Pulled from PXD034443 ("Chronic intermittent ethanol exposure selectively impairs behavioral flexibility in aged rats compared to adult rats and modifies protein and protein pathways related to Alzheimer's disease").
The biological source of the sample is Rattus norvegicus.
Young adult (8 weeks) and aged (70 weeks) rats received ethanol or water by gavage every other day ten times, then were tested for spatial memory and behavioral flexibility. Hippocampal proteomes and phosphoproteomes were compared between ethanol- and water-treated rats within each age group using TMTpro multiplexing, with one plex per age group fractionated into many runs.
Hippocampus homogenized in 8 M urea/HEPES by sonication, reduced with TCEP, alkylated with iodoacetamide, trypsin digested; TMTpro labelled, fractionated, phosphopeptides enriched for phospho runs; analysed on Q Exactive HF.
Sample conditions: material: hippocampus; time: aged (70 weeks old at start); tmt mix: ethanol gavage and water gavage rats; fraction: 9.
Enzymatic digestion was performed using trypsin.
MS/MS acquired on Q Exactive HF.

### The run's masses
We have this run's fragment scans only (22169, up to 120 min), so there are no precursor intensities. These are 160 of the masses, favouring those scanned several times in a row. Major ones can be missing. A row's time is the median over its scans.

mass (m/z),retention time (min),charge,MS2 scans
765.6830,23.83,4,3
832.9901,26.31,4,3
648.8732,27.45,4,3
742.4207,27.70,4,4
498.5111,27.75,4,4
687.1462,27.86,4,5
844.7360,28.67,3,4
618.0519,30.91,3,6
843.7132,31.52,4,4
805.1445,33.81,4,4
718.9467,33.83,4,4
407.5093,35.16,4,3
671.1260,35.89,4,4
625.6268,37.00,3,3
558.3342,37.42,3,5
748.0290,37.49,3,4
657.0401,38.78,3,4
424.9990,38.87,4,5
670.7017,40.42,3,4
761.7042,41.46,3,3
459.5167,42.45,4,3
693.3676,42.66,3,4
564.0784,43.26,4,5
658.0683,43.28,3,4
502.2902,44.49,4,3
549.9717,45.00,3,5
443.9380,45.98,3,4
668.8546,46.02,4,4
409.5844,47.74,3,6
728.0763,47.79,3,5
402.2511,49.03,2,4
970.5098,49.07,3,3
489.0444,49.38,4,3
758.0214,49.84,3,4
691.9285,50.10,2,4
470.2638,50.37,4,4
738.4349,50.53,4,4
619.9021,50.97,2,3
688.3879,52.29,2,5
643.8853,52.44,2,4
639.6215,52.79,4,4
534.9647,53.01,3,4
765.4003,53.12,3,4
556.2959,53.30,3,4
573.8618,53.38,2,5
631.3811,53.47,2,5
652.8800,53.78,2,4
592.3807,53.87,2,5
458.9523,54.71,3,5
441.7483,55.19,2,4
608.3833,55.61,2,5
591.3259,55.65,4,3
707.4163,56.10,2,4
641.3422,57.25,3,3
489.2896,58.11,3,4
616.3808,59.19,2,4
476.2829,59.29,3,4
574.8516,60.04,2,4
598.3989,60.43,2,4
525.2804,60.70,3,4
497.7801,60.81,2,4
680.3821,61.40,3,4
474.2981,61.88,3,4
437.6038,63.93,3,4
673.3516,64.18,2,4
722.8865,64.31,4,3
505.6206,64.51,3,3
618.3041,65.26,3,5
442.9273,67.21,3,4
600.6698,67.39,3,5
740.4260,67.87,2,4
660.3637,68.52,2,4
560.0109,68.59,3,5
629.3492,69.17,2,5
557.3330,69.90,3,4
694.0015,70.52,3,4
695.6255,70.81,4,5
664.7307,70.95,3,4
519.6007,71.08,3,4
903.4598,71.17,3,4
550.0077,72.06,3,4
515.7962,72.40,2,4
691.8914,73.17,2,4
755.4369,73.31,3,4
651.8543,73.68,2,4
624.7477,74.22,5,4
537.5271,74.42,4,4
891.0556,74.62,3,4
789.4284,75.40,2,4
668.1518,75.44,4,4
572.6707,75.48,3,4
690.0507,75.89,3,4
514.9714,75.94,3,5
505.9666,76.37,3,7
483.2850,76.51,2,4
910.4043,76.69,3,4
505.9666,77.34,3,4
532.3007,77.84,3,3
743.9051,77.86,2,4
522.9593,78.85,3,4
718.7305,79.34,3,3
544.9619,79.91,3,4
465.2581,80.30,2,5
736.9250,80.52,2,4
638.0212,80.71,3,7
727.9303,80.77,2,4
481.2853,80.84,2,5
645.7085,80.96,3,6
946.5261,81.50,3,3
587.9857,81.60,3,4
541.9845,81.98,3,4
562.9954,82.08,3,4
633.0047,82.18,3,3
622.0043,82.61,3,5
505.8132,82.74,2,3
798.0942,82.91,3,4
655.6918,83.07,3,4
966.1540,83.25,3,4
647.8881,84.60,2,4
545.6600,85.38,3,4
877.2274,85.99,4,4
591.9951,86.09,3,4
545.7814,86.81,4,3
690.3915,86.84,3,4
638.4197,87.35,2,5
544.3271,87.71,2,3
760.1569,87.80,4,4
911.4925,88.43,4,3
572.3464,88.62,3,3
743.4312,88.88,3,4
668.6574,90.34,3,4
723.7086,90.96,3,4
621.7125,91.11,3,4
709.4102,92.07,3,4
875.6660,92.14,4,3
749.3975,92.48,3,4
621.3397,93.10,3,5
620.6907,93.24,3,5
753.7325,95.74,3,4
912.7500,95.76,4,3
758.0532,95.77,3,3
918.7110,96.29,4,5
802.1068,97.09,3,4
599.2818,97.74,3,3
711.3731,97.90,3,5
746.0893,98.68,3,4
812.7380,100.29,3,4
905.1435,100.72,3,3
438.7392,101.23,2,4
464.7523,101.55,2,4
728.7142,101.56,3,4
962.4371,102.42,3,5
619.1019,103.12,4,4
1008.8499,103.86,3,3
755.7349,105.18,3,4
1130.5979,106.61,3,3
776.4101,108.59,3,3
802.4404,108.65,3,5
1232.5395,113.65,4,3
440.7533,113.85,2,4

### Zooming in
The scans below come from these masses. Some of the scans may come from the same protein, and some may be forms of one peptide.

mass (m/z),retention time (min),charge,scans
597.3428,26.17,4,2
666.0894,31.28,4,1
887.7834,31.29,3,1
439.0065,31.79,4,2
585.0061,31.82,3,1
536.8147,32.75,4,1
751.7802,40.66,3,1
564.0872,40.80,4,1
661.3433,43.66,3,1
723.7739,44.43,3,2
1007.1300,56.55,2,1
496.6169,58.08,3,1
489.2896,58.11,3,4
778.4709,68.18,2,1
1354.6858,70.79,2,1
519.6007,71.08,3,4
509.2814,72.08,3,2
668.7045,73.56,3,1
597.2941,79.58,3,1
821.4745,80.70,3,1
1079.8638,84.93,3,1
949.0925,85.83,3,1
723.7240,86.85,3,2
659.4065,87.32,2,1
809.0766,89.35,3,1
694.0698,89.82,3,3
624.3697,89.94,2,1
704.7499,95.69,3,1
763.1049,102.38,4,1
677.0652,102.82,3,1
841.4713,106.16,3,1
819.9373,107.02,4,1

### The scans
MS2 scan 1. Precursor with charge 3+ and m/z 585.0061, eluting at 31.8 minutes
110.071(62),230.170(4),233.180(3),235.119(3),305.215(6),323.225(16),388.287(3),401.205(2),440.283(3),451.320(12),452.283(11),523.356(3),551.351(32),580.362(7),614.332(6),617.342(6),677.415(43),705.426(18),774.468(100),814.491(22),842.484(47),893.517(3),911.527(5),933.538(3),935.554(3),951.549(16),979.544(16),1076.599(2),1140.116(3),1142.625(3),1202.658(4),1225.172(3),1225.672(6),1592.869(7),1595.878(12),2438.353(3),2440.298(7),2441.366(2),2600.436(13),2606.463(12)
Putative peptide: (tmtpro)-FVPGHHPPEK(tmtpro) [0.99]
Source protein: Heat shock protein family A (Hsp70) member 12B (Hspa12b, A0A8I5Y935)
Labelled peaks: 110.071 -> immonium H | 235.119 -> int HP | 305.215 -> cleaved tag | 451.320 -> y1 | 452.283 -> b1 | 523.356 -> a2 | 551.351 -> b2 | 580.362 -> y2 | 677.415 -> y3 | 705.426 -> b4 | 774.468 -> y4 | 814.491 -> a5 | 842.484 -> b5 | 893.517 -> y5-H2O | 911.527 -> y5 | 951.549 -> a6 | 979.544 -> b6 | 1076.599 -> b7 | 1202.658 -> y8

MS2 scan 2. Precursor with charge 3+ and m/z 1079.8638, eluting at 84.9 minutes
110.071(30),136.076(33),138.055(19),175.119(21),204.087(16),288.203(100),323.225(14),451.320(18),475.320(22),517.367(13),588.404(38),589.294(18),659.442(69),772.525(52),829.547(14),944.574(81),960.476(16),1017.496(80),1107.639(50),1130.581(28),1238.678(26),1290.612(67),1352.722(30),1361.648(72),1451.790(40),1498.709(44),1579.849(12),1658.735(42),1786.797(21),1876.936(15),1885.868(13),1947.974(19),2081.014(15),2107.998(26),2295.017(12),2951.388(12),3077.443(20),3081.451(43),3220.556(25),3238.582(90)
Putative peptide: (tmtpro)-GLLALGDYMNVQC(cam)HAC(cam)IGGTNVGEDIR [0.99]
Source protein: Eukaryotic initiation factor 4A-III (Eif4a3, Q3B8Q2)
Labelled peaks: 110.071 -> immonium H | 136.076 -> immonium Y | 175.119 -> y1 | 288.203 -> y2 | 475.320 -> b2 | 588.404 -> b3 | 589.294 -> y5 | 659.442 -> b4 | 772.525 -> b5 | 829.547 -> b6 | 944.574 -> b7 | 960.476 -> y9 | 1017.496 -> y10 | 1107.639 -> b8 | 1130.581 -> y11 | 1238.678 -> b9 | 1290.612 -> y12 | 1352.722 -> b10 | 1361.648 -> y13 | 1451.790 -> b11 | 1498.709 -> y14 | 1579.849 -> b12 | 1658.735 -> y15 | 1786.797 -> y16 | 1876.936 -> b14 | 1885.868 -> y17 | 1947.974 -> b15 | 2107.998 -> b16

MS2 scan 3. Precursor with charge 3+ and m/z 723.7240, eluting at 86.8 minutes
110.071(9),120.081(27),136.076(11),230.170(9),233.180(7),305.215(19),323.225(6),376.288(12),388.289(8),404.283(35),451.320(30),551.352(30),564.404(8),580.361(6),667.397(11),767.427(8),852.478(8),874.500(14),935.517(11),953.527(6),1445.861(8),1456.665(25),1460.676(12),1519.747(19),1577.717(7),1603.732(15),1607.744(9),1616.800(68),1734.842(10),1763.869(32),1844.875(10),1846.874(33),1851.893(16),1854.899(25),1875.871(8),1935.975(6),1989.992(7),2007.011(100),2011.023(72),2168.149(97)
Putative peptide: none found

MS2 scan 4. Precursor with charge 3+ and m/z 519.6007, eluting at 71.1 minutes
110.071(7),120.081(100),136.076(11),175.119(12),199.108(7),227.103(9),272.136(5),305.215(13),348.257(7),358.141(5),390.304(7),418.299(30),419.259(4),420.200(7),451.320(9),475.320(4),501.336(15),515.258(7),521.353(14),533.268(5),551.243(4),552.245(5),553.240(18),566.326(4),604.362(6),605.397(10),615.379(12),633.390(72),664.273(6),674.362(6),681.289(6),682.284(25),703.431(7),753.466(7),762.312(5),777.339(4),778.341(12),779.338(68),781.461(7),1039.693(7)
Putative peptide: (tmtpro)-LTNFPEMMNR [0.99]
Source protein: COP9 signalosome complex subunit 2 (Cops2, P61203)
Labelled peaks: 120.081 -> immonium F | 175.119 -> y1 | 199.108 -> int PE-CO | 227.103 -> int PE | 272.136 -> y2-NH3 | 305.215 -> cleaved tag | 358.141 -> int PEM | 390.304 -> a1 | 418.299 -> b1 | 420.200 -> y3 | 501.336 -> b2-H2O | 551.243 -> y4 | 605.397 -> a3 | 615.379 -> b3-H2O | 633.390 -> b3 | 777.339 -> y6

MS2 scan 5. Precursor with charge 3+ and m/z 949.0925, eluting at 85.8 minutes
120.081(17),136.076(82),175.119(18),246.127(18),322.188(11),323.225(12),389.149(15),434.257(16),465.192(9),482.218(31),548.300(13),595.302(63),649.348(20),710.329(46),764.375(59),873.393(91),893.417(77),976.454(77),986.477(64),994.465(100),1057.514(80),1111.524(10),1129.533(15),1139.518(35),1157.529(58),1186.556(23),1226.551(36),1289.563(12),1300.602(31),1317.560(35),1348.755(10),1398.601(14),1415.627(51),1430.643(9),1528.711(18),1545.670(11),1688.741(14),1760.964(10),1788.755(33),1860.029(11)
Putative peptide: (tmtpro)-ENTDETYC(cam)IDNEALYDIC(cam)FR [0.99]
Source protein: Tubulin beta-2B chain (Tubb2b, Q3KRE8) (or a close relative)
Labelled peaks: 120.081 -> immonium F | 136.076 -> immonium Y | 175.119 -> y1 | 322.188 -> y2 | 389.149 -> int C(cam)ID | 434.257 -> b1 | 465.192 -> y3-NH3 | 482.218 -> y3 | 548.300 -> b2 | 595.302 -> y4 | 649.348 -> b3 | 710.329 -> y5 | 764.375 -> b4 | 873.393 -> y6 | 893.417 -> b5 | 976.454 -> b6-H2O | 986.477 -> y7 | 994.465 -> b6 | 1057.514 -> y8 | 1129.533 -> a7 | 1139.518 -> b7-H2O | 1157.529 -> b7 | 1186.556 -> y9 | 1289.563 -> a8 | 1300.602 -> y10 | 1317.560 -> b8 | 1398.601 -> y11-NH3 | 1415.627 -> y11 | 1430.643 -> b9 | 1528.711 -> y12 | 1545.670 -> b10 | 1688.741 -> y13 | 1788.755 -> b12

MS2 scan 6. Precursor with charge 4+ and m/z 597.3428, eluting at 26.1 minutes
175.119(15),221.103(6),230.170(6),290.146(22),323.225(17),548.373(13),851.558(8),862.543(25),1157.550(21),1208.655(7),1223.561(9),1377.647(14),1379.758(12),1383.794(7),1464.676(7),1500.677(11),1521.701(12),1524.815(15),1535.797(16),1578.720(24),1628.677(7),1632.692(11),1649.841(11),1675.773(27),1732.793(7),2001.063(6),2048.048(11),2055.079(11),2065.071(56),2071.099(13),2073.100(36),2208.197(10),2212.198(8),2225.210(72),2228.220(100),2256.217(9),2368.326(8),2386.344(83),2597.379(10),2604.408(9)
Putative peptide: (tmtpro)-K(tmtpro)NPTESSGN(deam)TGRPK(tmtpro) [0.70]
Source protein: Metabotropic glycine receptor (Gpr158, D4A6L0), if the peptide is right
Labelled peaks: 548.373 -> y2 | 851.558 -> b2 | 862.543 -> y5 | 1208.655 -> y9 | 1524.815 -> b9 | 1535.797 -> y12 | 1649.841 -> y13 | 2386.344 -> p

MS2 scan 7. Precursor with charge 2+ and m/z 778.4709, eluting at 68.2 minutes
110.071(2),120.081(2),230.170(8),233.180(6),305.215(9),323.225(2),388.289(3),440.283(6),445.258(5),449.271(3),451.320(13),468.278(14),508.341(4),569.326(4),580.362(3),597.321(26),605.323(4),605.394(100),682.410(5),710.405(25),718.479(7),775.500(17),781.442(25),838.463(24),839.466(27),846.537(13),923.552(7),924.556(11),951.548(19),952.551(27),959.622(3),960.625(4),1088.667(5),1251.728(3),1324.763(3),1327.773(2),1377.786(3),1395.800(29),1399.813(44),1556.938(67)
Putative peptide: (tmtpro)-YELAGLPGK(tmtpro) [0.99]
Source protein: Metabotropic glycine receptor (Gpr158, D4A6L0)
Labelled peaks: 305.215 -> cleaved tag | 440.283 -> a1 | 451.320 -> y1 | 468.278 -> b1 | 508.341 -> y2 | 569.326 -> a2 | 597.321 -> b2 | 605.394 -> y3 | 682.410 -> a3 | 710.405 -> b3 | 718.479 -> y4 | 775.500 -> y5 | 781.442 -> b4 | 838.463 -> b5 | 846.537 -> y6 | 923.552 -> a6 | 951.548 -> b6 | 959.622 -> y7 | 1088.667 -> y8

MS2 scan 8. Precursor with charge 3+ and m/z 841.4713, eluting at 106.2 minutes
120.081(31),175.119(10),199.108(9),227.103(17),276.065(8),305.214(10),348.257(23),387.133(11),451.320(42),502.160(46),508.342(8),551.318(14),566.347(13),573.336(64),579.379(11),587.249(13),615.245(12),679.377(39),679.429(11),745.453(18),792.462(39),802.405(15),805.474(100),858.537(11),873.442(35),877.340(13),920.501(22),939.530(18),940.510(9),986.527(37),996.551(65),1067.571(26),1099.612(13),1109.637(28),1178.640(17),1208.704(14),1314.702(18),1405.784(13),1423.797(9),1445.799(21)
Putative peptide: (tmtpro)-VM(ox)QLFGLVNTLLANDPTSLR [0.99]
Source protein: Serine/threonine-protein kinase mTOR (Mtor, P42346)
Labelled peaks: 120.081 -> immonium F | 175.119 -> y1 | 199.108 -> int PT | 305.214 -> cleaved tag | 551.318 -> b2 | 573.336 -> y5 | 679.377 -> b3 | 792.462 -> b4 | 802.405 -> y7 | 873.442 -> y8 | 939.530 -> b5 | 986.527 -> y9 | 996.551 -> b6 | 1099.612 -> y10 | 1109.637 -> b7 | 1208.704 -> b8 | 1314.702 -> y12 | 1405.784 -> b10-H2O | 1423.797 -> b10

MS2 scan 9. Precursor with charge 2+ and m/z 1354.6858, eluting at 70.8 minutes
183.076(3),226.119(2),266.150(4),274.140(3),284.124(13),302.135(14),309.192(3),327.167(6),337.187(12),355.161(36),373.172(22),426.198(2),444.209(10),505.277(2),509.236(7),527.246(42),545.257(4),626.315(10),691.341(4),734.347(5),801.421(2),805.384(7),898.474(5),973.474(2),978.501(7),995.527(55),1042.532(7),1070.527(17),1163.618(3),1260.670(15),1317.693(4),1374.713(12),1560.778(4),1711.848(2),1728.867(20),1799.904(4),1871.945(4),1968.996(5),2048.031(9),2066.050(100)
Putative peptide: (ac)-SATAATVPPAAPAGEGGPPAPPPNLTSNR [0.99]
Source protein: Vesicle-associated membrane protein 2 (Vamp2, P63045)
Labelled peaks: 183.076 -> b2-H2O | 226.119 -> int PAG | 266.150 -> int PPA | 274.140 -> a3 | 284.124 -> b3-H2O | 302.135 -> b3 | 337.187 -> int PPAA | 355.161 -> b4-H2O | 373.172 -> b4 | 426.198 -> b5-H2O | 444.209 -> b5 | 505.277 -> int PPAAPA | 527.246 -> b6-H2O | 545.257 -> b6 | 626.315 -> b7-H2O | 801.421 -> y7 | 898.474 -> y8 | 978.501 -> y9-NH3 | 995.527 -> y9 | 1163.618 -> y11 | 1260.670 -> y12 | 1317.693 -> y13 | 1374.713 -> y14 | 1560.778 -> y16 | 1711.848 -> y18-NH3 | 1728.867 -> y18 | 1799.904 -> y19 | 2048.031 -> y22-NH3

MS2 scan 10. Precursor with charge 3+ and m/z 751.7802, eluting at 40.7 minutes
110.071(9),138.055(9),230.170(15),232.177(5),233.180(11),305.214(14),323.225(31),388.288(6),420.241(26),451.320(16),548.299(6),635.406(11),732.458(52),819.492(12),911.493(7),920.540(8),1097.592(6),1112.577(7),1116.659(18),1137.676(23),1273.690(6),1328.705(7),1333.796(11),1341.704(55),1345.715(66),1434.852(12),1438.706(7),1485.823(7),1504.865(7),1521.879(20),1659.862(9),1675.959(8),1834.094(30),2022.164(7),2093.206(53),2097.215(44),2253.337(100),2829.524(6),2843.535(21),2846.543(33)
Putative peptide: (tmtpro)-DPSTK(tmtpro)PVTSPPSK(tmtpro) [0.99]
Source protein: Inactive tyrosine-protein kinase PEAK1 (Peak1, D4A563)
Labelled peaks: 305.214 -> cleaved tag | 420.241 -> b1 | 451.320 -> y1 | 635.406 -> y3 | 732.458 -> y4 | 819.492 -> y5 | 920.540 -> y6 | 1116.659 -> y8 | 1137.676 -> b5 | 1333.796 -> b7 | 1434.852 -> b8 | 1504.865 -> b9-NH3 | 1521.879 -> b9 | 1834.094 -> y12 | 2253.337 -> p

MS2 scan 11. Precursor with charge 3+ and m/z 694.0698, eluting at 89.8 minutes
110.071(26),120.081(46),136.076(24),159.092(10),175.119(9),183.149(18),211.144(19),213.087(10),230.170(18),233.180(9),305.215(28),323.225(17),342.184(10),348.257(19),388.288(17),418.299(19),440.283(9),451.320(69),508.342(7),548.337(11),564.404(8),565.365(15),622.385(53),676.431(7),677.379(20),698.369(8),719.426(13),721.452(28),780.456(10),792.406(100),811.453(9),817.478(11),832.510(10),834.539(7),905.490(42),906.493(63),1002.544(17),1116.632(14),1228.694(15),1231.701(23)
Putative peptide: (tmtpro)-GSVEDIPIMLVGNK(tmtpro) [0.99]
Source protein: DIRAS family GTPase 1 (Diras1, D4A304)
Labelled peaks: 183.149 -> int IP-CO | 211.144 -> int IP | 305.215 -> cleaved tag | 342.184 -> int PIM | 451.320 -> y1 | 548.337 -> b3 | 565.365 -> y2 | 622.385 -> y3 | 677.379 -> b4 | 721.452 -> y4 | 792.406 -> b5 | 834.539 -> y5 | 905.490 -> b6 | 1002.544 -> b7

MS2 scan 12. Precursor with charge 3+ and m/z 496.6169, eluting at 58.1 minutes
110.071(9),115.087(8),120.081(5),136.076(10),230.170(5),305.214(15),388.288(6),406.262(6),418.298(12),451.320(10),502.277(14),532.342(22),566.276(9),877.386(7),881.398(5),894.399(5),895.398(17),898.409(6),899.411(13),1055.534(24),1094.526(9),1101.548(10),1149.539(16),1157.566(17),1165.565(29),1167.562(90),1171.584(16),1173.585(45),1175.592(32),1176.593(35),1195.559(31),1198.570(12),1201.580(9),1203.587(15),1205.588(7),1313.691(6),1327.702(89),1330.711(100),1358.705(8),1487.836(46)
Putative peptide: unknown

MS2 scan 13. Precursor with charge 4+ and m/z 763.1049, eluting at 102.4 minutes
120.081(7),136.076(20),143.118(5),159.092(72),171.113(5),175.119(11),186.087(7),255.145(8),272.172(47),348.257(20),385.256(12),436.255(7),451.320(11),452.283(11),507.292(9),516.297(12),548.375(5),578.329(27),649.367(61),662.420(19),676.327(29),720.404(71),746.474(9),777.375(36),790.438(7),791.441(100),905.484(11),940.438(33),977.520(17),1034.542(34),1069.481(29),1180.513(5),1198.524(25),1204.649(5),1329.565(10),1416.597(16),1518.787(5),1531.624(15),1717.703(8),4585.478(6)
Putative peptide: (tmtpro)-MAAAAAWGLGQWDSMEEYTC(cam)MIPR [0.99]
Source protein: Serine/threonine-protein kinase mTOR (Mtor, P42346)
Labelled peaks: 136.076 -> immonium Y | 143.118 -> int GL-CO | 159.092 -> immonium W | 171.113 -> int GL | 175.119 -> y1 | 186.087 -> int GQ | 255.145 -> y2-NH3 | 272.172 -> y2 | 385.256 -> y3 | 436.255 -> b1 | 507.292 -> b2 | 516.297 -> y4 | 578.329 -> b3 | 649.367 -> b4 | 676.327 -> y5 | 720.404 -> b5 | 777.375 -> y6 | 791.441 -> b6 | 940.438 -> y7 | 977.520 -> b7 | 1034.542 -> b8 | 1069.481 -> y8 | 1180.513 -> y9-H2O | 1198.524 -> y9 | 1204.649 -> b10 | 1329.565 -> y10 | 1416.597 -> y11 | 1518.787 -> b12 | 1531.624 -> y12 | 1717.703 -> y13

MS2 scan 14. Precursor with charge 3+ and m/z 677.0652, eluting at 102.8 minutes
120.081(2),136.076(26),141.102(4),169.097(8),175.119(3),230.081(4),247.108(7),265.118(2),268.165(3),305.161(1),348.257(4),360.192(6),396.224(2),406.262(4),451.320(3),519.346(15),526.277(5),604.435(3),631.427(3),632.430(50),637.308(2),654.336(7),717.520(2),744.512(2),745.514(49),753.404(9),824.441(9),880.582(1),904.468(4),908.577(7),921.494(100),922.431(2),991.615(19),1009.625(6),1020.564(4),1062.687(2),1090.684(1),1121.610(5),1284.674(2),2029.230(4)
Putative peptide: (tmtpro)-TLLLYTVPAVQGFFR [0.99]
Source protein: Serine/threonine-protein kinase mTOR (Mtor, P42346)
Labelled peaks: 120.081 -> immonium F | 136.076 -> immonium Y | 141.102 -> int PA-CO | 169.097 -> int PA | 175.119 -> y1 | 247.108 -> int YT-H2O | 265.118 -> int YT | 268.165 -> int VPA | 305.161 -> y2-NH3 | 396.224 -> int PAVQ | 406.262 -> b1 | 519.346 -> b2 | 526.277 -> y4 | 604.435 -> a3 | 632.430 -> b3 | 637.308 -> y5-NH3 | 654.336 -> y5 | 717.520 -> a4 | 745.514 -> b4 | 753.404 -> y6 | 824.441 -> y7 | 880.582 -> a5 | 904.468 -> y8-NH3 | 908.577 -> b5 | 921.494 -> y8 | 991.615 -> b6-H2O | 1009.625 -> b6 | 1020.564 -> y9 | 1090.684 -> b7-H2O | 1121.610 -> y10 | 1284.674 -> y11

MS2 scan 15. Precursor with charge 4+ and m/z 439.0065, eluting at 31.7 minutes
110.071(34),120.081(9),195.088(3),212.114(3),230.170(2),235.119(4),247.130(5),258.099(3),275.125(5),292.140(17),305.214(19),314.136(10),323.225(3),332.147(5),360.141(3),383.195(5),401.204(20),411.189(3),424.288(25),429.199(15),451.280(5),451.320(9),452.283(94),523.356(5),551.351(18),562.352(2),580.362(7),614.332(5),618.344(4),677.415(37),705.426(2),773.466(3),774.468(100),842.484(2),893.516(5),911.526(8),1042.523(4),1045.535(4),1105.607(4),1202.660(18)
Same neutral mass as scan 1, at another charge and at about the same time. The peaks in common include scan 1's b4, b5, y1, y2, y3, y4, y5 and y8.
Putative peptide: (tmtpro)-FVPGHHPPEK(tmtpro) [0.99]
Source protein: Heat shock protein family A (Hsp70) member 12B (Hspa12b, A0A8I5Y935)
Labelled peaks: 110.071 -> immonium H | 120.081 -> immonium F | 195.088 -> int GH | 235.119 -> int HP | 247.130 -> int HH-CO | 275.125 -> int HH | 292.140 -> int PGH | 305.214 -> cleaved tag | 332.147 -> int GHH | 424.288 -> a1 | 429.199 -> int PGHH | 451.320 -> y1 | 452.283 -> b1 | 523.356 -> a2 | 551.351 -> b2 | 562.352 -> y2-H2O | 580.362 -> y2 | 677.415 -> y3 | 705.426 -> b4 | 774.468 -> y4 | 842.484 -> b5 | 893.516 -> y5-H2O | 911.526 -> y5 | 1105.607 -> y7 | 1202.660 -> y8

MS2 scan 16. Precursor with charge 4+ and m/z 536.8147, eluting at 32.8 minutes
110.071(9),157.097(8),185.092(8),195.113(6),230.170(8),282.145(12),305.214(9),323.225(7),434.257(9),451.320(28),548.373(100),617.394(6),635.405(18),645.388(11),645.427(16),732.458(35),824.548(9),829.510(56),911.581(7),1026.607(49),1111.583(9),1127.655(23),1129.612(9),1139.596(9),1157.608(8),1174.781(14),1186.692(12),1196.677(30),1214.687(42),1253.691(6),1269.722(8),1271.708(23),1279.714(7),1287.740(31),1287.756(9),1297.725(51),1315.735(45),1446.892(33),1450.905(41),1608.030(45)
Putative peptide: (tmtpro)-SK(tmtpro)SDTSTPPSPK(tmtpro) [0.99]
Source protein: Calnexin (Canx, P35565)
Labelled peaks: 157.097 -> int PS-CO | 185.092 -> int PS | 195.113 -> int PP | 282.145 -> int PPS | 305.214 -> cleaved tag | 451.320 -> y1 | 548.373 -> y2 | 617.394 -> y3-H2O | 635.405 -> y3 | 732.458 -> y4 | 824.548 -> b2 | 829.510 -> y5 | 911.581 -> b3 | 1026.607 -> b4 | 1127.655 -> b5 | 1186.692 -> a6 | 1196.677 -> b6-H2O | 1214.687 -> b6 | 1287.740 -> a7 | 1297.725 -> b7-H2O | 1315.735 -> b7

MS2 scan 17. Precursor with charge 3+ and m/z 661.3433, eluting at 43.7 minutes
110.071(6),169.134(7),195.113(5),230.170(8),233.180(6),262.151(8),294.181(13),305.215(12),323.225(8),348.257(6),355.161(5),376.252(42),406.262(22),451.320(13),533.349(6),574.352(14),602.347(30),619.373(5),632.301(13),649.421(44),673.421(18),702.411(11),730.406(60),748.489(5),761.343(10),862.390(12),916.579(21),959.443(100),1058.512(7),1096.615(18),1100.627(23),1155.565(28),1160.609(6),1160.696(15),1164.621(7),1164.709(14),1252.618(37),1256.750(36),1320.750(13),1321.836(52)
Putative peptide: (tmtpro)-APEQPPVPTESGPESR [0.99]
Source protein: Semaphorin-6B (Sema6b, O70141)
Labelled peaks: 195.113 -> int PP | 262.151 -> y2 | 294.181 -> int PPV | 305.215 -> cleaved tag | 348.257 -> a1 | 355.161 -> int PEQ | 376.252 -> b1 | 574.352 -> a3 | 602.347 -> b3 | 632.301 -> y6 | 702.411 -> a4 | 730.406 -> b4 | 761.343 -> y7 | 862.390 -> y8 | 959.443 -> y9 | 1058.512 -> y10 | 1155.565 -> y11 | 1252.618 -> y12

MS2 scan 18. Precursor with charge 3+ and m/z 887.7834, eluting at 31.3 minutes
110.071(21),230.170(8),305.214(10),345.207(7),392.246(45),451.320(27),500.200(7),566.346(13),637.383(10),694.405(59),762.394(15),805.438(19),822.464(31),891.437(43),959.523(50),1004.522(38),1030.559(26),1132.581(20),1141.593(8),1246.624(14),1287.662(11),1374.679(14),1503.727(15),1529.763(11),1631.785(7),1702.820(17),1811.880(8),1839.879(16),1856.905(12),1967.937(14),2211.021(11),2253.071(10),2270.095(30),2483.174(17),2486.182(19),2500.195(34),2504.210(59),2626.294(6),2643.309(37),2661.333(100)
Putative peptide: (tmtpro)-SPGSEEIQNQEQAHQGADK(tmtpro) [0.99]
Source protein: Synaptotagmin-like protein 5 (Sytl5, Q812E4)
Labelled peaks: 110.071 -> immonium H | 305.214 -> cleaved tag | 392.246 -> b1 | 451.320 -> y1 | 500.200 -> int PGSEE | 566.346 -> y2 | 637.383 -> y3 | 694.405 -> y4 | 762.394 -> b5 | 805.438 -> y5-NH3 | 822.464 -> y5 | 891.437 -> b6 | 959.523 -> y6 | 1004.522 -> b7 | 1030.559 -> y7 | 1132.581 -> b8 | 1141.593 -> y8-NH3 | 1246.624 -> b9 | 1287.662 -> y9 | 1374.679 -> b10 | 1503.727 -> b11 | 1529.763 -> y11 | 1631.785 -> b12 | 1702.820 -> b13 | 1811.880 -> a14 | 1839.879 -> b14 | 1967.937 -> b15 | 2211.021 -> b18 | 2253.071 -> y18-NH3 | 2270.095 -> y18 | 2661.333 -> p

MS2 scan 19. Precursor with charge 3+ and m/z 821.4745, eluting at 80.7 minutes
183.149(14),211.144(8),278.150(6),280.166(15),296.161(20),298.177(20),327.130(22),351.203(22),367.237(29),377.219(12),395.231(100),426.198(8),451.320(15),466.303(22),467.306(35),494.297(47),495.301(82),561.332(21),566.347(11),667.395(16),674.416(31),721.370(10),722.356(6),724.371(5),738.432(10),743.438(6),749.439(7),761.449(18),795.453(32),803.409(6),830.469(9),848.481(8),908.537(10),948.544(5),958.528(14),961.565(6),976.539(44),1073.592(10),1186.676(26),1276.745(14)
Putative peptide: (tmtpro)-QGAISSQPLPLSALGATDK(tmtpro) [0.99]
Source protein: Protein phosphatase 1, regulatory subunit 13B (Ppp1r13b, A0ABK0LM46)
Labelled peaks: 280.166 -> int PLS-H2O | 298.177 -> int PLS | 451.320 -> y1 | 561.332 -> b3 | 566.347 -> y2 | 667.395 -> y3 | 674.416 -> b4 | 738.432 -> y4 | 743.438 -> b5-H2O | 761.449 -> b5 | 795.453 -> y5 | 830.469 -> b6-H2O | 848.481 -> b6 | 908.537 -> y6 | 948.544 -> a7 | 958.528 -> b7-H2O | 961.565 -> y7-H2O | 976.539 -> b7 | 1073.592 -> b8 | 1186.676 -> b9 | 1276.745 -> y10

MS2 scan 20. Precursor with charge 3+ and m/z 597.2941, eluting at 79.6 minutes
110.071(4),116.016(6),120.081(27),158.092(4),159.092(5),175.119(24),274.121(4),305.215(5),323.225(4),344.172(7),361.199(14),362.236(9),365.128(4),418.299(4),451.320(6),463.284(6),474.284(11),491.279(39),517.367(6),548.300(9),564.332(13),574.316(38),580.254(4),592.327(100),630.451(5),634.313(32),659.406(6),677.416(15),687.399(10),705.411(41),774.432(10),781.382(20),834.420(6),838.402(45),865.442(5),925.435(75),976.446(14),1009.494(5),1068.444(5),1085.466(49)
Putative peptide: (tmtpro)-GETLC(cam)SGFC(cam)LWR [0.99]
Source protein: Acyl-coenzyme A thioesterase 11 (Acot11, F1LX28)
Labelled peaks: 120.081 -> immonium F | 158.092 -> y1-NH3 | 159.092 -> immonium W | 175.119 -> y1 | 274.121 -> int LC(cam) | 305.215 -> cleaved tag | 344.172 -> y2-NH3 | 361.199 -> y2 | 362.236 -> b1 | 365.128 -> int GFC(cam) | 463.284 -> a2 | 474.284 -> y3 | 491.279 -> b2 | 564.332 -> a3 | 574.316 -> b3-H2O | 592.327 -> b3 | 634.313 -> y4 | 677.416 -> a4 | 687.399 -> b4-H2O | 705.411 -> b4 | 781.382 -> y5 | 838.402 -> y6 | 865.442 -> b5 | 925.435 -> y7 | 1009.494 -> b7 | 1068.444 -> y8-NH3 | 1085.466 -> y8

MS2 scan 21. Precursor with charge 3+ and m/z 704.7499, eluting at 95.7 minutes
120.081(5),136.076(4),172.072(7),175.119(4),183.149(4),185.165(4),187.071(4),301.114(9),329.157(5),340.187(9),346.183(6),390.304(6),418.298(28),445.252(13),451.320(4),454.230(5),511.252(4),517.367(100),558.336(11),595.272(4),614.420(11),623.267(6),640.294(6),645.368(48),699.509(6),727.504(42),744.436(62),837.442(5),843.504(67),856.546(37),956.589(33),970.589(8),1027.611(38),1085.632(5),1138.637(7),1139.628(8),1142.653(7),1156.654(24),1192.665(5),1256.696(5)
Putative peptide: (tmtpro)-IVPLENGEIVVSLVNGR [0.99]
Source protein: Laminin subunit alpha-5 (Lama5, F1MAN8)
Labelled peaks: 172.072 -> int NG | 175.119 -> y1 | 187.071 -> int GE | 301.114 -> int ENG | 329.157 -> y3-NH3 | 340.187 -> int PLE | 346.183 -> y3 | 390.304 -> a1 | 418.298 -> b1 | 445.252 -> y4 | 454.230 -> int PLEN | 511.252 -> int PLENG | 517.367 -> b2 | 558.336 -> y5 | 614.420 -> b3 | 640.294 -> int PLENGE | 645.368 -> y6 | 699.509 -> a4 | 727.504 -> b4 | 744.436 -> y7 | 843.504 -> y8 | 856.546 -> b5 | 956.589 -> y9 | 970.589 -> b6 | 1027.611 -> b7 | 1085.632 -> y10 | 1138.637 -> b8-H2O | 1139.628 -> b8-NH3 | 1142.653 -> y11 | 1156.654 -> b8 | 1256.696 -> y12

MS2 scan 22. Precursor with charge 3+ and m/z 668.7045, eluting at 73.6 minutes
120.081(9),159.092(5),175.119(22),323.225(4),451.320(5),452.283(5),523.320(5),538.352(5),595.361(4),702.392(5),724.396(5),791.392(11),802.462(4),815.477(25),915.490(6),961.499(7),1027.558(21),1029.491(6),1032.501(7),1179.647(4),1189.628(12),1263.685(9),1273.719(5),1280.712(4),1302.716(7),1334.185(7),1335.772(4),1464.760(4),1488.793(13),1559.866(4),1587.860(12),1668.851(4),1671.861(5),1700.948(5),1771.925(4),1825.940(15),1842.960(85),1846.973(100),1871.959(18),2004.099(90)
Putative peptide: (tmtpro)-FANSPRPDLWVLER [0.99]
Source protein: Laminin subunit alpha-5 (Lama5, F1MAN8)
Labelled peaks: 120.081 -> immonium F | 159.092 -> immonium W | 175.119 -> y1 | 452.283 -> b1 | 523.320 -> b2 | 702.392 -> y5 | 724.396 -> b4 | 815.477 -> y6 | 915.490 -> b13++ | 1027.558 -> y8 | 1189.628 -> b8 | 1263.685 -> y10-NH3 | 1280.712 -> y10 | 1302.716 -> b9 | 1464.760 -> y12-NH3 | 1488.793 -> b10 | 1559.866 -> a11 | 1587.860 -> b11 | 1700.948 -> b12 | 2004.099 -> p

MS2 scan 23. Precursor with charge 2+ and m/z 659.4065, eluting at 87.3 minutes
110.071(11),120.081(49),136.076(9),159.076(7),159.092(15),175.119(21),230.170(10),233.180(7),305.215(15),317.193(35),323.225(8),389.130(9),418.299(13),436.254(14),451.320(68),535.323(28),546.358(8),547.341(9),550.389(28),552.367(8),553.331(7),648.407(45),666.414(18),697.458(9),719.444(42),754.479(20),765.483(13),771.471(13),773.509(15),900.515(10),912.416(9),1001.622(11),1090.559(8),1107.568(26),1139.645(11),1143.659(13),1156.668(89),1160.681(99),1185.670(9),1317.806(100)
Putative peptide: (tmtpro)-IELLIDAAR [0.90]
Source protein: Interferon regulatory factor 2 binding protein 1 (Irf2bp1, D4AAZ8)
Labelled peaks: 175.119 -> y1 | 305.215 -> cleaved tag | 317.193 -> y3 | 418.299 -> b1 | 547.341 -> b2 | 771.471 -> y7 | 773.509 -> b4 | 900.515 -> y8 | 1001.622 -> b6 | 1317.806 -> p
Likely co-fragmented peptide: (tmtpro)-MVLATGDDLGFVK(tmtpro)/3 at m/z 658.71, with 451.320 -> y1 | 535.323 -> b2 | 550.389 -> y2 | 648.407 -> b3 | 697.458 -> y3 | 719.444 -> b4 | 754.479 -> y4 | 1107.568 -> b8

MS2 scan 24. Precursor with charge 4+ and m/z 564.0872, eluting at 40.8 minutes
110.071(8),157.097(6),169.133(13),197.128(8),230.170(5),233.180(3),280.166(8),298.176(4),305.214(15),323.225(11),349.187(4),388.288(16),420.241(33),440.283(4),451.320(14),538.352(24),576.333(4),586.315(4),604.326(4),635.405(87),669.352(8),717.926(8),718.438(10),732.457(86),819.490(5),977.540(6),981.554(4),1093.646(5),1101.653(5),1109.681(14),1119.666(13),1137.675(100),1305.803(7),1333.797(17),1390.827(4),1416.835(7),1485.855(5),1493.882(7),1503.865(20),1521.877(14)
Same neutral mass as scan 10, in a different charge state and at about the same time. The peaks in common include scan 10's b1, b5, b7, b9, y1, y3, y4 and y5.
Putative peptide: (tmtpro)-DPSTK(tmtpro)PVTSPPSK(tmtpro) [0.99]
Source protein: Inactive tyrosine-protein kinase PEAK1 (Peak1, D4A563)
Labelled peaks: 169.133 -> int PV-CO | 197.128 -> int PV | 280.166 -> int PVT-H2O | 298.176 -> int PVT | 305.214 -> cleaved tag | 420.241 -> b1 | 451.320 -> y1 | 538.352 -> y2 | 576.333 -> a3 | 586.315 -> b3-H2O | 604.326 -> b3 | 635.405 -> y3 | 717.926 -> b8++ | 718.438 -> int PSTK(tmtpro) | 732.457 -> y4 | 819.490 -> y5 | 1109.681 -> a5 | 1119.666 -> b5-H2O | 1137.675 -> b5 | 1305.803 -> a7 | 1333.797 -> b7 | 1416.835 -> b8-H2O | 1493.882 -> a9 | 1503.865 -> b9-H2O | 1521.877 -> b9

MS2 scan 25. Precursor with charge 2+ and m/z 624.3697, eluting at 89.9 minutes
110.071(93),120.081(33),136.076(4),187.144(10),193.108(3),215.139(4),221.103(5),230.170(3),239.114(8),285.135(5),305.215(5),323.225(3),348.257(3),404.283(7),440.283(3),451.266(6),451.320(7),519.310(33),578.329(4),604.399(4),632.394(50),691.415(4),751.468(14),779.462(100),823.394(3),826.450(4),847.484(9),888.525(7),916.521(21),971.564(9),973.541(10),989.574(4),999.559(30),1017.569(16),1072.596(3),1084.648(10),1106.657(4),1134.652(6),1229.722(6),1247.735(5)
Putative peptide: (tmtpro)-VDIFHTLV [0.99]
Source protein: Intraflagellar transport 27 (Ift27, A0A8I5ZYK4)
Labelled peaks: 110.071 -> immonium H | 120.081 -> immonium F | 187.144 -> int TL-CO | 215.139 -> int TL | 221.103 -> int HT-H2O | 239.114 -> int HT | 285.135 -> int FH | 305.215 -> cleaved tag | 404.283 -> b1 | 451.266 -> y4-H2O | 519.310 -> b2 | 604.399 -> a3 | 632.394 -> b3 | 751.468 -> a4 | 779.462 -> b4 | 826.450 -> y7-H2O | 888.525 -> a5 | 916.521 -> b5 | 989.574 -> a6 | 999.559 -> b6-H2O | 1017.569 -> b6 | 1247.735 -> p

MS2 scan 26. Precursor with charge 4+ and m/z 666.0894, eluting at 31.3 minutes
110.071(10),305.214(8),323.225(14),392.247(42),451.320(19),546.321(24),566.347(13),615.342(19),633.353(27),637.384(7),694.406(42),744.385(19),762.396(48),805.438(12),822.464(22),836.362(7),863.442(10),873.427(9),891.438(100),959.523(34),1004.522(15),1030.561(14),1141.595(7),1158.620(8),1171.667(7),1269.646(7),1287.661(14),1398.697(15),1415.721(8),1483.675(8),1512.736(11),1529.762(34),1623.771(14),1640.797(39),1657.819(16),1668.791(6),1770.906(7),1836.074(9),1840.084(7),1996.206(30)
Same neutral mass as scan 18, in a different charge state and at about the same time. The peaks in common include that scan's y2, y3, y4, y5, y6, y7, y9 and y11.
Putative peptide: (tmtpro)-SPGSEEIQNQEQAHQGADK(tmtpro) [0.99]
Source protein: Synaptotagmin-like protein 5 (Sytl5, Q812E4)
Labelled peaks: 110.071 -> immonium H | 305.214 -> cleaved tag | 392.247 -> b1 | 451.320 -> y1 | 546.321 -> b3 | 566.347 -> y2 | 615.342 -> b4-H2O | 633.353 -> b4 | 637.384 -> y3 | 694.406 -> y4 | 744.385 -> b5-H2O | 762.396 -> b5 | 805.438 -> y5-NH3 | 822.464 -> y5 | 863.442 -> a6 | 873.427 -> b6-H2O | 891.438 -> b6 | 959.523 -> y6 | 1004.522 -> b7 | 1030.561 -> y7 | 1141.595 -> y8-NH3 | 1158.620 -> y8 | 1269.646 -> y9-H2O | 1287.661 -> y9 | 1398.697 -> y10-NH3 | 1415.721 -> y10 | 1512.736 -> y11-NH3 | 1529.762 -> y11 | 1640.797 -> y12-NH3 | 1657.819 -> y12 | 1770.906 -> y13

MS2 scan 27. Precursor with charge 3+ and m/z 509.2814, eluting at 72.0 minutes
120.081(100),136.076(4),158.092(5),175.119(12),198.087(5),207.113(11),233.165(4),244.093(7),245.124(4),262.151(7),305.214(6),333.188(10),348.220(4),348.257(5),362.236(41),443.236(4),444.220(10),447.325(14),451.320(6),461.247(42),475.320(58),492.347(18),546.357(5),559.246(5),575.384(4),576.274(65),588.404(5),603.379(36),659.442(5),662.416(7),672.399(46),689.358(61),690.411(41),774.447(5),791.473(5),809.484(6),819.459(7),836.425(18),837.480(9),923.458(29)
Putative peptide: (tmtpro)-GLQSFLDQASR [0.99]
Source protein: Glutamate receptor ionotropic, delta-1 (Grid1, Q62640)
Labelled peaks: 120.081 -> immonium F | 158.092 -> y1-NH3 | 175.119 -> y1 | 244.093 -> int DQ | 245.124 -> y2-NH3 | 262.151 -> y2 | 305.214 -> cleaved tag | 333.188 -> y3 | 362.236 -> b1 | 443.236 -> y4-H2O | 444.220 -> y4-NH3 | 447.325 -> a2 | 461.247 -> y4 | 475.320 -> b2 | 559.246 -> y5-NH3 | 575.384 -> a3 | 576.274 -> y5 | 603.379 -> b3 | 662.416 -> a4 | 672.399 -> b4-H2O | 689.358 -> y6 | 690.411 -> b4 | 809.484 -> a5 | 836.425 -> y7 | 837.480 -> b5 | 923.458 -> y8

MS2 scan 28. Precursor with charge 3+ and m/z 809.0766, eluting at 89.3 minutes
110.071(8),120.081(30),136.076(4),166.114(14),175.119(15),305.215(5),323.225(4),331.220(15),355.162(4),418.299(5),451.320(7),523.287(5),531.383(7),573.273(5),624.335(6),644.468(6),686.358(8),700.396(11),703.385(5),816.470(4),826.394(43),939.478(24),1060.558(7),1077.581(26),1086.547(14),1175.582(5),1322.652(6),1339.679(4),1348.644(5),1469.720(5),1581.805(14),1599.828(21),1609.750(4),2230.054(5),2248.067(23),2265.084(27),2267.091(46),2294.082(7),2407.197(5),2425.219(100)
Putative peptide: (tmtpro)-SMTSDIFFDNFIISGDRR [0.99]
Source protein: Calnexin (Canx, P35565)
Labelled peaks: 120.081 -> immonium F | 166.114 -> y2++ | 175.119 -> y1 | 305.215 -> cleaved tag | 331.220 -> y2 | 523.287 -> b2 | 573.273 -> y5-NH3 | 624.335 -> b3 | 686.358 -> y6-NH3 | 703.385 -> y6 | 816.470 -> y7 | 826.394 -> b5 | 939.478 -> b6 | 1060.558 -> y9-NH3 | 1077.581 -> y9 | 1086.547 -> b7 | 1175.582 -> y10-NH3 | 1322.652 -> y11-NH3 | 1339.679 -> y11 | 1348.644 -> b9 | 1469.720 -> y12-NH3 | 1581.805 -> y13-H2O | 1599.828 -> y13 | 1609.750 -> b11 | 2425.219 -> p

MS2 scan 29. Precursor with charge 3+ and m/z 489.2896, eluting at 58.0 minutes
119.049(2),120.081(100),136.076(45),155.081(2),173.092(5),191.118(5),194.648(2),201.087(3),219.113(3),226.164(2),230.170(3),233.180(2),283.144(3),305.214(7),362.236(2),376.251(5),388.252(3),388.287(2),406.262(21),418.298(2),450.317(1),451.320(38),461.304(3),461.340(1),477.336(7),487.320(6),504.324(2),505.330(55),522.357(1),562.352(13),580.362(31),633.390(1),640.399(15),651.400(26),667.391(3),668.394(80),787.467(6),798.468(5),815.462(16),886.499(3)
Putative peptide: (tmtpro)-TVYFAEK(tmtpro) [0.99]
Source protein: Cysteine-rich protein 2 (Crip2, P36201)
Labelled peaks: 120.081 -> immonium F | 136.076 -> immonium Y | 173.092 -> int AE-CO | 191.118 -> int FA-CO | 201.087 -> int AE | 219.113 -> int FA | 226.164 -> y1++ | 305.214 -> cleaved tag | 406.262 -> b1 | 451.320 -> y1 | 477.336 -> a2 | 487.320 -> b2-H2O | 505.330 -> b2 | 562.352 -> y2-H2O | 580.362 -> y2 | 633.390 -> y3-H2O | 640.399 -> a3 | 651.400 -> y3 | 668.394 -> b3 | 787.467 -> a4 | 798.468 -> y4 | 815.462 -> b4 | 886.499 -> b5

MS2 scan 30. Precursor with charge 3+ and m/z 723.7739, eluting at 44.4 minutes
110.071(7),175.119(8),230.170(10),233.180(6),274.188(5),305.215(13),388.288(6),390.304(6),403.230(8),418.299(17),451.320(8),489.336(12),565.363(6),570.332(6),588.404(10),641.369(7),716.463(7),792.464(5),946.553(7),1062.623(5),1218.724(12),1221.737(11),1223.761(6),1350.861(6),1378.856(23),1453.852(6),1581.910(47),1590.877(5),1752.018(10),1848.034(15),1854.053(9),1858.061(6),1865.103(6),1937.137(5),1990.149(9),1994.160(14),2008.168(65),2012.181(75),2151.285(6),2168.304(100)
Putative peptide: (tmtpro)-IAVQTEK(tmtpro)PENK(tmtpro) [0.99]
Source protein: Inactive tyrosine-protein kinase PEAK1 (Peak1, D4A563)
Labelled peaks: 305.215 -> cleaved tag | 390.304 -> a1 | 418.299 -> b1 | 451.320 -> y1 | 489.336 -> b2 | 565.363 -> y2 | 588.404 -> b3 | 716.463 -> b4 | 946.553 -> b6 | 1223.761 -> y5 | 1350.861 -> a7 | 1378.856 -> b7 | 1453.852 -> y7 | 1581.910 -> y8 | 1752.018 -> y10

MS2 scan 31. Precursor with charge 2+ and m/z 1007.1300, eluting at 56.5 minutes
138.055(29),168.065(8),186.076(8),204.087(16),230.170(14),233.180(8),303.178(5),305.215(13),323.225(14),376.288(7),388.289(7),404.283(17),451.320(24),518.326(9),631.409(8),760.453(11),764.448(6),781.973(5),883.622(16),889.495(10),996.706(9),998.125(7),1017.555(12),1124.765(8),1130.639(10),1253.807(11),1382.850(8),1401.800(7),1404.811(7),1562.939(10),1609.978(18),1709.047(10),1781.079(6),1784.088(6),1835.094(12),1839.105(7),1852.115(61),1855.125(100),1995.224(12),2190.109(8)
Putative peptide: (tmtpro)-VNLEEQLK(tmtpro)K(tmtpro) [0.99]
Source protein: Rab GTPase-binding effector protein 1 (Rabep1, O35550)
Labelled peaks: 305.215 -> cleaved tag | 376.288 -> a1 | 404.283 -> b1 | 451.320 -> y1 | 518.326 -> b2 | 631.409 -> b3 | 760.453 -> b4 | 781.973 -> b8++ | 883.622 -> y2 | 889.495 -> b5 | 996.706 -> y3 | 998.125 -> p-H2O++ | 1017.555 -> b6 | 1124.765 -> y4 | 1130.639 -> b7 | 1253.807 -> y5 | 1382.850 -> y6 | 1562.939 -> b8 | 1609.978 -> y8

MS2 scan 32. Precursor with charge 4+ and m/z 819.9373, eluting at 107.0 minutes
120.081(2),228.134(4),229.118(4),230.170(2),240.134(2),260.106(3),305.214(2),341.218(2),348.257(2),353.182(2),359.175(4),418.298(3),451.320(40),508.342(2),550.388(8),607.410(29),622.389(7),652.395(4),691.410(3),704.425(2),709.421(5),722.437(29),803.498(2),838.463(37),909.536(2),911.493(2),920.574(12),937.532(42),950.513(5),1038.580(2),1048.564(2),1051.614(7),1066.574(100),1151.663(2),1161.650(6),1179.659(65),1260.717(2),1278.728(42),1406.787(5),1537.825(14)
Putative peptide: (ac)-AAPAAPAEPQASGAPELPVC(cam)LLVLGMAGSGK(tmtpro) [0.60]; (tmtpro)-FVASHPIQM(ox)YQVEFEDGSQLVVK(tmtpro) via the M+1 peak [0.15]
Another sequence also explains some of the peaks.
Source protein: GPN-loop GTPase (Gpn1, A0A8I6ATM7), if the peptide is right
Labelled peaks for the first candidate: 305.214 -> cleaved tag | 353.182 -> b4 | 451.320 -> y1 | 508.342 -> y2 | 652.395 -> y4 | 911.493 -> y7 | 1537.825 -> y29-H2O++

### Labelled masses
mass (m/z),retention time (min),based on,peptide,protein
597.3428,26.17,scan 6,(tmtpro)-K(tmtpro)NPTESSGN(deam)TGRPK(tmtpro) (uncertain),"Gpr158, if the peptide is right"
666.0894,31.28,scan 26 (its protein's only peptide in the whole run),(tmtpro)-SPGSEEIQNQEQAHQGADK(tmtpro),Sytl5 (rests on one peptide)
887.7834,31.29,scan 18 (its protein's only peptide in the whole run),(tmtpro)-SPGSEEIQNQEQAHQGADK(tmtpro),Sytl5 (rests on one peptide)
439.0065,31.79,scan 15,(tmtpro)-FVPGHHPPEK(tmtpro),Hspa12b
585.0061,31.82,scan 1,(tmtpro)-FVPGHHPPEK(tmtpro),Hspa12b
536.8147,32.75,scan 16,(tmtpro)-SK(tmtpro)SDTSTPPSPK(tmtpro),Canx
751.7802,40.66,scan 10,(tmtpro)-DPSTK(tmtpro)PVTSPPSK(tmtpro),Peak1
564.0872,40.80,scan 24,(tmtpro)-DPSTK(tmtpro)PVTSPPSK(tmtpro),Peak1
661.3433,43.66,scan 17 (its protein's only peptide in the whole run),(tmtpro)-APEQPPVPTESGPESR,Sema6b (rests on one peptide)
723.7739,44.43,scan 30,(tmtpro)-IAVQTEK(tmtpro)PENK(tmtpro),Peak1
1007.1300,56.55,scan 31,(tmtpro)-VNLEEQLK(tmtpro)K(tmtpro),Rabep1
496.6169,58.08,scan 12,not assigned,-
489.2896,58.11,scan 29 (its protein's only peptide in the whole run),(tmtpro)-TVYFAEK(tmtpro),Crip2 (rests on one peptide)
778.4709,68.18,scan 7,(tmtpro)-YELAGLPGK(tmtpro),Gpr158
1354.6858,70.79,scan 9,(ac)-SATAATVPPAAPAGEGGPPAPPPNLTSNR,Vamp2
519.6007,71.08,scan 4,(tmtpro)-LTNFPEMMNR,Cops2
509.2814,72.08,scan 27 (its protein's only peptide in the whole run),(tmtpro)-GLQSFLDQASR,Grid1 (rests on one peptide)
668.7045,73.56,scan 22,(tmtpro)-FANSPRPDLWVLER,Lama5
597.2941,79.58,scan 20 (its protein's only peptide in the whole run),(tmtpro)-GETLC(cam)SGFC(cam)LWR,Acot11 (rests on one peptide)
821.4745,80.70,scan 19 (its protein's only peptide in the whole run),(tmtpro)-QGAISSQPLPLSALGATDK(tmtpro),Ppp1r13b (rests on one peptide)
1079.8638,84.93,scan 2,(tmtpro)-GLLALGDYMNVQC(cam)HAC(cam)IGGTNVGEDIR,Eif4a3
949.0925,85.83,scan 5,(tmtpro)-ENTDETYC(cam)IDNEALYDIC(cam)FR,Tubb2b (or a close relative)
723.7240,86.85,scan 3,not assigned,-
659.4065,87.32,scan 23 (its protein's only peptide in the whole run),(tmtpro)-IELLIDAAR,Irf2bp1 (rests on one peptide)
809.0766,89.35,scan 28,(tmtpro)-SMTSDIFFDNFIISGDRR,Canx
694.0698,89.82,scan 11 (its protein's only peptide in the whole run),(tmtpro)-GSVEDIPIMLVGNK(tmtpro),Diras1 (rests on one peptide)
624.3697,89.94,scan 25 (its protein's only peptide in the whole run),(tmtpro)-VDIFHTLV,Ift27 (rests on one peptide)
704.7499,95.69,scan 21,(tmtpro)-IVPLENGEIVVSLVNGR,Lama5
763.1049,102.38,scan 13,(tmtpro)-MAAAAAWGLGQWDSMEEYTC(cam)MIPR,Mtor
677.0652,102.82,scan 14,(tmtpro)-TLLLYTVPAVQGFFR,Mtor
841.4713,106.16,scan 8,(tmtpro)-VM(ox)QLFGLVNTLLANDPTSLR,Mtor
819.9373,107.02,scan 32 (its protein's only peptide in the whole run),(ac)-AAPAAPAEPQASGAPELPVC(cam)LLVLGMAGSGK(tmtpro) (uncertain),"Gpn1, if the peptide is right (rests on one peptide)"

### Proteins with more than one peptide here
- Scans 8, 13 and 14: 3 peptides of Serine/threonine-protein kinase mTOR (Mtor, P42346). These scans cover residues 1515-1538, 1876-1890 and 2198-2217 of its 2549 residues.
- Scans 10, 24 and 30: 2 peptides of Inactive tyrosine-protein kinase PEAK1 (Peak1, D4A563). These scans cover residues 428-438 and 842-854 of its 1733 residues.
- Scans 16 and 28: 2 peptides of Calnexin (Canx, P35565). These scans cover residues 47-58 and 429-446 of its 591 residues.
- Scans 21 and 22: 2 peptides of Laminin subunit alpha-5 (Lama5, F1MAN8). These scans cover residues 165-178 and 226-242 of its 3713 residues.